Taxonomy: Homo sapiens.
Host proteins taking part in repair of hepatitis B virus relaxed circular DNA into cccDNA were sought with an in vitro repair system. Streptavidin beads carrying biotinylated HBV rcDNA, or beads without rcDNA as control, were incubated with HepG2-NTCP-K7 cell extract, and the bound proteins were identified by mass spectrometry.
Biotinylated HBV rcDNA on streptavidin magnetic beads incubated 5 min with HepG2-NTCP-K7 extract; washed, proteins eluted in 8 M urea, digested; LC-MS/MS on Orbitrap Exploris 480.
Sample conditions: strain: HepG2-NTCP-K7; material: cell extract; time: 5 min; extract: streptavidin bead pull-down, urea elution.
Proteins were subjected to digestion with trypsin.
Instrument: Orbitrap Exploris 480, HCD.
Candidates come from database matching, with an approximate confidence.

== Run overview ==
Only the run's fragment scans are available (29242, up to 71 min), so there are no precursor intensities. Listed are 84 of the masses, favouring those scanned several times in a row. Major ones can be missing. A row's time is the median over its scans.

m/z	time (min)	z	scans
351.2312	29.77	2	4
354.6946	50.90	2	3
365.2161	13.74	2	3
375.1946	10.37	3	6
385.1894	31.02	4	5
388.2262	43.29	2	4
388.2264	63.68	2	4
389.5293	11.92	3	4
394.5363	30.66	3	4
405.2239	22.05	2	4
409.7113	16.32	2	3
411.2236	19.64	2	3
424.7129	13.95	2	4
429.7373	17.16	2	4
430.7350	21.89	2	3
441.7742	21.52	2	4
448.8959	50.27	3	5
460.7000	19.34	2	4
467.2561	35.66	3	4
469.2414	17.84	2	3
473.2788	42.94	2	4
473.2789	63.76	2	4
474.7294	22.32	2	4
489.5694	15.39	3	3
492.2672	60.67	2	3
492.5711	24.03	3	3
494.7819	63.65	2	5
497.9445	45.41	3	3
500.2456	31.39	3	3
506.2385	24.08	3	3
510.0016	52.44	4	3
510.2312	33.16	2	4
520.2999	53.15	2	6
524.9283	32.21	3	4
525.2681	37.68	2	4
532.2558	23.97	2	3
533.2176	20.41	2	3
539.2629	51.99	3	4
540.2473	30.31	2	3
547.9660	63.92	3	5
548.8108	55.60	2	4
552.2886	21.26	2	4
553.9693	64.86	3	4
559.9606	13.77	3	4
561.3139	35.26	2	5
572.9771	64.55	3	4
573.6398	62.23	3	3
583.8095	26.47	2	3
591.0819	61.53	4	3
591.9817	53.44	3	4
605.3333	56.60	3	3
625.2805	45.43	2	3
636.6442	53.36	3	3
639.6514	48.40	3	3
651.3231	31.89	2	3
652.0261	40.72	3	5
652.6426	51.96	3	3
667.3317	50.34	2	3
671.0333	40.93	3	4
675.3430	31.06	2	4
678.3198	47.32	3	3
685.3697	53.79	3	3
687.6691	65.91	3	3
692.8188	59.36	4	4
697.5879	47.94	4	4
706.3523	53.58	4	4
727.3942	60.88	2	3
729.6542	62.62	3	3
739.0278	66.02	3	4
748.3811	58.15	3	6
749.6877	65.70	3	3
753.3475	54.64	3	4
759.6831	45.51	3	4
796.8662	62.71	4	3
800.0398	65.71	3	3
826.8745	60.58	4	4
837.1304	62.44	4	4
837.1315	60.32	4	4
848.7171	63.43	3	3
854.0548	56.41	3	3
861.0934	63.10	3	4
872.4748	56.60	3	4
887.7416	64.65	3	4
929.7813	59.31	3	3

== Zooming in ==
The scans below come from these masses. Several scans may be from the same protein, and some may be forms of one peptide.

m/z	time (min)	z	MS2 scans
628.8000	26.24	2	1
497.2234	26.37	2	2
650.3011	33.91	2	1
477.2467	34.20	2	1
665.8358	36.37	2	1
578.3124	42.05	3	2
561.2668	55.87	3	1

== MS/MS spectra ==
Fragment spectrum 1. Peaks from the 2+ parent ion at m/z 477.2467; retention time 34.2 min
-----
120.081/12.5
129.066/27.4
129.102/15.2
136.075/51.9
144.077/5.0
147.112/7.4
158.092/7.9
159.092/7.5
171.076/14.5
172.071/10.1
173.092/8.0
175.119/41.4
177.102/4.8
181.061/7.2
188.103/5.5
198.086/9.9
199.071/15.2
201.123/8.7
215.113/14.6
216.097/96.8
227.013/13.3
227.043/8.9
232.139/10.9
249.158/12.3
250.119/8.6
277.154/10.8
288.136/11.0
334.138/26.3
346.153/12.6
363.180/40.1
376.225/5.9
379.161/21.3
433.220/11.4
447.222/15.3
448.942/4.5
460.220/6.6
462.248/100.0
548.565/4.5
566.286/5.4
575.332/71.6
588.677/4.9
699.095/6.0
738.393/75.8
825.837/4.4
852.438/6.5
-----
Annotation:
| m/z | ion |
|---|---|
| 175.119 | y(1) +R |
| 232.139 | y(2) +G |
| 363.180 | y(3) +M |
| 462.248 | y(4) +V |
| 575.332 | y(5) +L |
| 738.393 | y(6) +Y |
| 852.438 | y(7) +N |
| 216.097 | b(2) +TN |
| 379.161 | b(3) +Y |
| 158.092 | y(1)-17 |
| 215.113 | y(2)-17 |
| 346.153 | y(3)-17 |
| 198.086 | b(2)-18 |
| 199.071 | b(2)-17 |
| 188.103 | a(2) |
| 249.158 | int YL-28 |
| 277.154 | int YL |
| 288.136 | int VMG |
| 376.225 | int YLV |
| 136.075 | immonium Y |
Peptide: TNYLVMGR [almost certain, 99%]
Protein: Replication factor C subunit 1 (RFC1, P35251)

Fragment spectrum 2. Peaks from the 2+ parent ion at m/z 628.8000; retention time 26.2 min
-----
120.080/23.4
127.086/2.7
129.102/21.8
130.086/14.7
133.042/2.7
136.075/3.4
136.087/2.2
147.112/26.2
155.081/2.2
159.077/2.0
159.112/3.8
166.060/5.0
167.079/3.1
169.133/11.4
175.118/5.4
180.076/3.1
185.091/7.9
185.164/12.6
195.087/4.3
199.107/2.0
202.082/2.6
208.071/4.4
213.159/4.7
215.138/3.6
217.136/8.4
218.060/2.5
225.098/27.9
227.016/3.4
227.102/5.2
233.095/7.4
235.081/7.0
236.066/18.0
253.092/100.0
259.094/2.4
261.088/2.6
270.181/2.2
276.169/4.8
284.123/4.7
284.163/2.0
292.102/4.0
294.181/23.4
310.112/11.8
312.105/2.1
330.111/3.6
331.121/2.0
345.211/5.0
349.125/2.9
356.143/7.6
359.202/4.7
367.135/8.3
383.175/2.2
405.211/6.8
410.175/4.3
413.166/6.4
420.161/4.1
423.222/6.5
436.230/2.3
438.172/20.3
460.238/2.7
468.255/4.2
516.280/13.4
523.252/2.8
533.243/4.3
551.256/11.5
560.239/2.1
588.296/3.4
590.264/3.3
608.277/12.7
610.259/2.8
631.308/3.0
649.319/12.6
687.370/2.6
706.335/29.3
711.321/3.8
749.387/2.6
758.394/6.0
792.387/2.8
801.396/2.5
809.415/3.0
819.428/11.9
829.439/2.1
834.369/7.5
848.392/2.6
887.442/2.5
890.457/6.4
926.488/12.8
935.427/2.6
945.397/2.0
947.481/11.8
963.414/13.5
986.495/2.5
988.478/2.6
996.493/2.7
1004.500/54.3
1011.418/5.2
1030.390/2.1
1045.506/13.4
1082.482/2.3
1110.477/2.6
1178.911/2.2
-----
Annotation:
| m/z | ion |
|---|---|
| 147.112 | y(1) +K |
| 294.181 | y(2) +F |
| 423.222 | y(3) +E |
| 649.319 | y(5) +PE |
| 706.335 | y(6) +G |
| 819.428 | y(7) +L |
| 890.457 | y(8) +A |
| 947.481 | y(9) +G |
| 1004.500 | y(10) +G |
| 253.092 | b(2) +DH |
| 310.112 | b(3) +G |
| 367.135 | b(4) +G |
| 438.172 | b(5) +A |
| 551.256 | b(6) +L |
| 608.277 | b(7) +G |
| 834.369 | b(9) +PE |
| 963.414 | b(10) +E |
| 1110.477 | b(11) +F |
| 129.102 | y(1)-18 |
| 130.086 | y(1)-17 |
| 276.169 | y(2)-18 |
| 405.211 | y(3)-18 |
| 631.308 | y(5)-18 |
| 986.495 | y(10)-18 |
| 235.081 | b(2)-18 |
| 292.102 | b(3)-18 |
| 349.125 | b(4)-18 |
| 420.161 | b(5)-18 |
| 533.243 | b(6)-18 |
| 590.264 | b(7)-18 |
| 945.397 | b(10)-18 |
| 225.098 | a(2) |
| 410.175 | a(5) |
| 1082.482 | a(11) |
| 127.086 | int GP-28 |
| 155.081 | int GP |
| 195.087 | int HG |
| 199.107 | int PE-28 |
| 227.102 | int PE |
| 259.094 | int EE |
| 284.123 | int GPE |
| 356.143 | int PEE |
| 413.166 | int GPEE |
| 120.080 | immonium F |
Peptide: DHGGALGPEEFK [almost certain, 99%]
Protein: Alpha-actinin-4 (ACTN4, O43707)

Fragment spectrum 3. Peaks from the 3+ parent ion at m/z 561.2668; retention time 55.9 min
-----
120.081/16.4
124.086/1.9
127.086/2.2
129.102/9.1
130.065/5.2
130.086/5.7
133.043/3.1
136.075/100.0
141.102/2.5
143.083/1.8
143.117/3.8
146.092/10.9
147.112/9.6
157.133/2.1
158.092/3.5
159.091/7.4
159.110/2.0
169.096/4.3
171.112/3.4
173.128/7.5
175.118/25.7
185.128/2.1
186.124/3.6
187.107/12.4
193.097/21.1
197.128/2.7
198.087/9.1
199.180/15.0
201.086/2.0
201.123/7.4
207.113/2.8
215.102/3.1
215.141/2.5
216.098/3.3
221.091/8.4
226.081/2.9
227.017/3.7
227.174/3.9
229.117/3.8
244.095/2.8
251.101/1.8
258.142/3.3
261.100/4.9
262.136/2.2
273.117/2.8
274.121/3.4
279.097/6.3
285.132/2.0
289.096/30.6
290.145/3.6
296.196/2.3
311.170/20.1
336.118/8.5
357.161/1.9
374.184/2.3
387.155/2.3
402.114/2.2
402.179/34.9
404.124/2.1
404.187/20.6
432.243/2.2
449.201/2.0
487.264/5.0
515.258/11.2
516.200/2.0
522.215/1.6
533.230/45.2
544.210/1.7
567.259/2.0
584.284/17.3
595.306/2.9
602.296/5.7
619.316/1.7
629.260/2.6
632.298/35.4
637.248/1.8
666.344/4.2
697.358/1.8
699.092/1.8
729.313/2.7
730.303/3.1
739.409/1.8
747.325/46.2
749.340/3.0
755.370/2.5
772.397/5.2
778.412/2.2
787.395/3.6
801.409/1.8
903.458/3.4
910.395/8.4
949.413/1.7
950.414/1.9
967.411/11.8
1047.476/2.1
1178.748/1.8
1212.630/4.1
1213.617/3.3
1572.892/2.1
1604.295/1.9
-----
Annotation:
| m/z | ion |
|---|---|
| 175.118 | y(1) +R |
| 290.145 | y(2) +D |
| 404.187 | y(3) +N |
| 533.230 | y(4) +E |
| 632.298 | y(5) +V |
| 747.325 | y(6) +D |
| 910.395 | y(7) +Y |
| 967.411 | y(8) +G |
| 289.096 | b(2) +(cam)-AC(cam) |
| 402.179 | b(3) +L |
| 515.258 | b(4) +I |
| 602.296 | b(5) +S |
| 772.397 | b(7) +LG |
| 158.092 | y(1)-17 |
| 273.117 | y(2)-17 |
| 516.200 | y(4)-17 |
| 729.313 | y(6)-18 |
| 730.303 | y(6)-17 |
| 584.284 | b(5)-18 |
| 261.100 | a(2) |
| 374.184 | a(3) |
| 143.117 | int LG-28 |
| 171.112 | int LG |
| 173.128 | int IS-28 |
| 187.107 | int DV-28 |
| 193.097 | int GY-28 |
| 199.180 | int LI-28 |
| 201.123 | int IS |
| 215.102 | int DV |
| 221.091 | int GY |
| 227.174 | int LI |
| 229.117 | int VE |
| 251.101 | int YD-28 |
| 258.142 | int SLG |
| 274.121 | int C(cam)L |
| 279.097 | int YD |
| 336.118 | int GYD |
| 449.201 | int LGYD |
| 133.043 | immonium C(cam) |
| 136.075 | immonium Y |
Peptide: (cam)-AC(cam)LISLGYDVENDR [highly likely, 90%]
Protein: Alpha-actinin-4 (ACTN4, O43707)

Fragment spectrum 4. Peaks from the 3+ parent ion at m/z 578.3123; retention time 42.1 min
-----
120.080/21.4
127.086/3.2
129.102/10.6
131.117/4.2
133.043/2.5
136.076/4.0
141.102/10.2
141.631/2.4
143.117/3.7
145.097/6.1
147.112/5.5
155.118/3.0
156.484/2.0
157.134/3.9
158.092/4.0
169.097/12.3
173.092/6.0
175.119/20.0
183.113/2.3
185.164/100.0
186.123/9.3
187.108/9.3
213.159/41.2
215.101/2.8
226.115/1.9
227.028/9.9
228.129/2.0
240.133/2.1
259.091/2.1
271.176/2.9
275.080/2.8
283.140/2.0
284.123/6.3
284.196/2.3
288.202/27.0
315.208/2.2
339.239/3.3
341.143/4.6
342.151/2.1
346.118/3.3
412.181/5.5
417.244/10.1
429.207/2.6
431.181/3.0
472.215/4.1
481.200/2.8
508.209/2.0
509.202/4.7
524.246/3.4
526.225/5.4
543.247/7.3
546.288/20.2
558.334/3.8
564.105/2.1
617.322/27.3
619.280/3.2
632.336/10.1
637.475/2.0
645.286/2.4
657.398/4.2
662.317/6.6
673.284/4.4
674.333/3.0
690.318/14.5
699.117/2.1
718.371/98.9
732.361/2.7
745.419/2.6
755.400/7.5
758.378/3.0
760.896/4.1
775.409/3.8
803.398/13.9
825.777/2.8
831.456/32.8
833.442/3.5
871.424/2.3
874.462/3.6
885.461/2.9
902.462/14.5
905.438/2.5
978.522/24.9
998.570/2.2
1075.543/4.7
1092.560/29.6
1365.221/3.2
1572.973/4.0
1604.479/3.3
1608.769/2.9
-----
Annotation:
| m/z | ion |
|---|---|
| 175.119 | y(1) +R |
| 288.202 | y(2) +L |
| 417.244 | y(3) +E |
| 546.288 | y(4) +E |
| 617.322 | y(5) +A |
| 718.371 | y(6) +T |
| 831.456 | y(7) +I |
| 978.522 | y(8) +F |
| 1092.560 | y(9) +N |
| 760.896 | y(13)^2 |
| 213.159 | b(2) +VL |
| 284.196 | b(3) +A |
| 755.400 | b(7) |
| 902.462 | b(8) +F |
| 158.092 | y(1)-17 |
| 271.176 | y(2)-17 |
| 1075.543 | y(9)-17 |
| 185.164 | a(2) |
| 145.097 | int TA-28 |
| 173.092 | int TA |
| 259.091 | int EE |
| 429.207 | int AGDK(cam) |
| 472.215 | int GDK(cam)N |
| 120.080 | immonium F |
Peptide: VLAGDK(cam)NFITAEELR [about even, 60%]; else VLAGD(cam)KNFITAEELR [less likely, 15%]; else other [less likely, 25%]
The site of the modification is ambiguous.
Protein: Alpha-actinin-4 (ACTN4, O43707), if the peptide is right

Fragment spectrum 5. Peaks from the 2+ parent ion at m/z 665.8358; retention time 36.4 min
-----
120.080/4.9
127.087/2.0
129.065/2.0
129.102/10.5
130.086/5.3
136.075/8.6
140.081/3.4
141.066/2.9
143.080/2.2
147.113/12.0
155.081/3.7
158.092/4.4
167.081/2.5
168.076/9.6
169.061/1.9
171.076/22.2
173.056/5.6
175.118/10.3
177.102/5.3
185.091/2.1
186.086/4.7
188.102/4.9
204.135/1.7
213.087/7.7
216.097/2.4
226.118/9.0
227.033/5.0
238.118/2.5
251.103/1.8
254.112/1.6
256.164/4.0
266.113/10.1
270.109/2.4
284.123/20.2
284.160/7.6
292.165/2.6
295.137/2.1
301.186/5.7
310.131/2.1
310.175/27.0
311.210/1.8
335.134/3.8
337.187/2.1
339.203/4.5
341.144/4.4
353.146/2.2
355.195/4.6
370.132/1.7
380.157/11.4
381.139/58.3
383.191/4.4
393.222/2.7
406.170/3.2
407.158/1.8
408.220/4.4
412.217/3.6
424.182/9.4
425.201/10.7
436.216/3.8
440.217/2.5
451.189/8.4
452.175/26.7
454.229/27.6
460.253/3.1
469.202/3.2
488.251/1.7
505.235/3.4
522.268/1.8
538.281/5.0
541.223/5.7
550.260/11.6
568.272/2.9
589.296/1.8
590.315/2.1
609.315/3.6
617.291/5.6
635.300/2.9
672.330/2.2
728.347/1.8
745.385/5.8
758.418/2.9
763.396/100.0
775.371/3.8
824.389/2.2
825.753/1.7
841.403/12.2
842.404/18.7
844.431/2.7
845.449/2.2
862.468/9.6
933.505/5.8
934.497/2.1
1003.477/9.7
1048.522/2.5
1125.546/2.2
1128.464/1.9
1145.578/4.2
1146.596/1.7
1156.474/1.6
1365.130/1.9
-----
Annotation:
| m/z | ion |
|---|---|
| 147.113 | y(1) +K |
| 310.175 | y(2) +Y |
| 425.201 | y(3) +D |
| 538.281 | y(4) +L |
| 609.315 | y(5) +A |
| 763.396 | y(7) +PG |
| 862.468 | y(8) +V |
| 933.505 | y(9) +A |
| 1048.522 | y(10) +D |
| 1145.578 | y(11) +P |
| 186.086 | b(2) +QG |
| 469.202 | b(5) +PDA |
| 568.272 | b(6) +V |
| 129.102 | y(1)-18 |
| 130.086 | y(1)-17 |
| 292.165 | y(2)-18 |
| 745.385 | y(7)-18 |
| 845.449 | y(8)-17 |
| 168.076 | b(2)-18 |
| 169.061 | b(2)-17 |
| 266.113 | b(3)-17 |
| 380.157 | b(4)-18 |
| 381.139 | b(4)-17 |
| 451.189 | b(5)-18 |
| 452.175 | b(5)-17 |
| 550.260 | b(6)-18 |
| 775.371 | b(9)-18 |
| 1003.477 | b(11)-18 |
| 158.092 | a(2) |
| 127.087 | int GP-28 |
| 129.065 | int GA |
| 155.081 | int GP |
| 185.091 | int PD-28 |
| 213.087 | int PD |
| 226.118 | int PGA |
| 270.109 | int GPD |
| 284.123 | int PDA |
| 339.203 | int PGAL |
| 341.144 | int GPDA |
| 383.191 | int PDAV |
| 454.229 | int PGALD |
| 617.291 | int PGALDY |
| 136.075 | immonium Y |
Peptide: QGPDAVPGALDYK [almost certain, 99%]
Protein: Alpha-actinin-4 (ACTN4, O43707)

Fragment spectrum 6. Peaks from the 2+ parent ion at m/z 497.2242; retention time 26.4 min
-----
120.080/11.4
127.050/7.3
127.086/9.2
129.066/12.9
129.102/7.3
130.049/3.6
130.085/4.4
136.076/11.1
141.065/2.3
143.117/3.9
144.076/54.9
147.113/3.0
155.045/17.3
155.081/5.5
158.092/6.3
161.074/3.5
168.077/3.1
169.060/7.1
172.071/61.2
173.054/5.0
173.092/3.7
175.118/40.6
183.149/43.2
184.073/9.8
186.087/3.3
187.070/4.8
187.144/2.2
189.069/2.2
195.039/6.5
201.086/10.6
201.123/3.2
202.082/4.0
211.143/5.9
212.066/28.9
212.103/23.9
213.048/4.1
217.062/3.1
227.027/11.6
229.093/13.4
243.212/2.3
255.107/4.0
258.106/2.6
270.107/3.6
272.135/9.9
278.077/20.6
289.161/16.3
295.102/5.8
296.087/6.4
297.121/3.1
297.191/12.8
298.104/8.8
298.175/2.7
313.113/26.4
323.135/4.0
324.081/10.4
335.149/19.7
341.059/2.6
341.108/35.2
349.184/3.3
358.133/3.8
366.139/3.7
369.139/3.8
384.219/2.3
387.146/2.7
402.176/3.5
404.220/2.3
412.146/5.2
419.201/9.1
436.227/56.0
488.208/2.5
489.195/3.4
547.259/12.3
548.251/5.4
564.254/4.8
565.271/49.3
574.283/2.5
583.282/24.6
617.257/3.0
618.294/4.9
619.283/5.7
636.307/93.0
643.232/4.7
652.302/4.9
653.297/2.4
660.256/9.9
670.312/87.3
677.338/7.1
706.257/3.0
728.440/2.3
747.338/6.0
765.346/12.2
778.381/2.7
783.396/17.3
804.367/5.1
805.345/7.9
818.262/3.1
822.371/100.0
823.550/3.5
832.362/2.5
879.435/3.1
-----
Annotation:
| m/z | ion |
|---|---|
| 175.118 | y(1) +R |
| 289.161 | y(2) +N |
| 436.227 | y(3) +F |
| 565.271 | y(4) +E |
| 636.307 | y(5) +A |
| 765.346 | y(6) +E |
| 822.371 | y(7) +G |
| 172.071 | b(1) +(carb)-Q |
| 229.093 | b(2) +G |
| 358.133 | b(3) +E |
| 158.092 | y(1)-17 |
| 272.135 | y(2)-17 |
| 419.201 | y(3)-17 |
| 547.259 | y(4)-18 |
| 548.251 | y(4)-17 |
| 618.294 | y(5)-18 |
| 619.283 | y(5)-17 |
| 747.338 | y(6)-18 |
| 804.367 | y(7)-18 |
| 805.345 | y(7)-17 |
| 212.066 | b(2)-17 |
| 341.108 | b(3)-17 |
| 412.146 | b(4)-17 |
| 144.076 | a(1) |
| 169.060 | int GE-18 |
| 173.092 | int EA-28 |
| 187.070 | int GE |
| 201.086 | int EA |
| 258.106 | int GEA |
| 387.146 | int GEAE |
| 120.080 | immonium F |
Peptide: (carb)-QGEAEFNR [more likely than not, 80%]; else other [less likely, 20%]
Protein: Alpha-actinin-4 (ACTN4, O43707), if the peptide is right

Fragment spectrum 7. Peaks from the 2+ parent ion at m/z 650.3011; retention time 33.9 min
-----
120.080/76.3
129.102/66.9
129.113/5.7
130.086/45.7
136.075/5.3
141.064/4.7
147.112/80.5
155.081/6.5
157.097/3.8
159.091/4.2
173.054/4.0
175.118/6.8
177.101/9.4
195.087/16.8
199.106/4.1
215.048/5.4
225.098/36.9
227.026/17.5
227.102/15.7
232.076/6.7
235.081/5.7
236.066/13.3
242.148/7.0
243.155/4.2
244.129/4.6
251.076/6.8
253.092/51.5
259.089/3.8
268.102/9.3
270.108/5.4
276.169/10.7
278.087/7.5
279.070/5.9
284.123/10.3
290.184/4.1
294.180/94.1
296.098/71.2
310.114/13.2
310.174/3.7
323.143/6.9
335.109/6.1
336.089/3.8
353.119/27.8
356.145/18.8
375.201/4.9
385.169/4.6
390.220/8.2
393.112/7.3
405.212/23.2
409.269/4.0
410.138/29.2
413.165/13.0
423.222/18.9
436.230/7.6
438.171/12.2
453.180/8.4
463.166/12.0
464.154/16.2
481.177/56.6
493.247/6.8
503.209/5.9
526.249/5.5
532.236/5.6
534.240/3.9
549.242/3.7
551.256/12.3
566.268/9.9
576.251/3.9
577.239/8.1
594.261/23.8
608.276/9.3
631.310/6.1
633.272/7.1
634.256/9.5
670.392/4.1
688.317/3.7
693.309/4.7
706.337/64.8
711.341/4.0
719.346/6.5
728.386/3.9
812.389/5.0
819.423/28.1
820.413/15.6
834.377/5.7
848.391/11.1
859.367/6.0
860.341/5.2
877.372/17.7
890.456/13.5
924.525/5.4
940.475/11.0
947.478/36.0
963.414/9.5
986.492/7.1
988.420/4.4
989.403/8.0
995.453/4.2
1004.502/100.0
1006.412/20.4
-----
Relative to scan 2, this peptide measures about 43.00 Da heavier. Recurring here: scan 2's y(1), y(2), y(3), y(6), y(7), y(8), y(9) and y(10). Moved by the same mass: that scan's b(2) to 296.098, b(3) to 353.119, b(4) to 410.138, b(5) to 481.177, b(6) to 594.261.
Annotation:
| m/z | ion |
|---|---|
| 147.112 | y(1) +K |
| 294.180 | y(2) +F |
| 423.222 | y(3) +E |
| 706.337 | y(6) +GPE |
| 819.423 | y(7) +L |
| 890.456 | y(8) +A |
| 947.478 | y(9) +G |
| 1004.502 | y(10) +G |
| 296.098 | b(2) +(carb)-DH |
| 353.119 | b(3) +G |
| 410.138 | b(4) +G |
| 481.177 | b(5) +A |
| 594.261 | b(6) +L |
| 877.372 | b(9) +GPE |
| 1006.412 | b(10) +E |
| 129.102 | y(1)-18 |
| 130.086 | y(1)-17 |
| 276.169 | y(2)-18 |
| 405.212 | y(3)-18 |
| 631.310 | y(5)-18 |
| 986.492 | y(10)-18 |
| 278.087 | b(2)-18 |
| 335.109 | b(3)-18 |
| 463.166 | b(5)-18 |
| 576.251 | b(6)-18 |
| 633.272 | b(7)-18 |
| 859.367 | b(9)-18 |
| 268.102 | a(2) |
| 453.180 | a(5) |
| 566.268 | a(6) |
| 155.081 | int GP |
| 195.087 | int HG |
| 199.106 | int PE-28 |
| 227.102 | int PE |
| 242.148 | int GAL |
| 259.089 | int EE |
| 284.123 | int GPE |
| 323.143 | int HGGA |
| 356.145 | int PEE |
| 413.165 | int GPEE |
| 503.209 | int PEEF |
| 120.080 | immonium F |
Peptide: (carb)-DHGGALGPEEFK [highly likely, 90%]
Protein: Alpha-actinin-4 (ACTN4, O43707)

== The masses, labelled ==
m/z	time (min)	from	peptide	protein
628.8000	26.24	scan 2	DHGGALGPEEFK	ACTN4
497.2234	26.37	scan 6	(carb)-QGEAEFNR (uncertain)	ACTN4, if the peptide is right
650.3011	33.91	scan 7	(carb)-DHGGALGPEEFK	ACTN4
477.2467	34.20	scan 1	TNYLVMGR	RFC1
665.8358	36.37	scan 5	QGPDAVPGALDYK	ACTN4
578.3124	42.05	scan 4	VLAGDK(cam)NFITAEELR (uncertain)	ACTN4, if the peptide is right
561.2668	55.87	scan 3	(cam)-AC(cam)LISLGYDVENDR	ACTN4

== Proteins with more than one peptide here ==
- Scans 2, 3, 5 and 7: 3 peptides of Alpha-actinin-4 (ACTN4, O43707). These scans cover residues 780-805 and 887-899 of its 911 residues. Scans 4 and 6 may belong here too.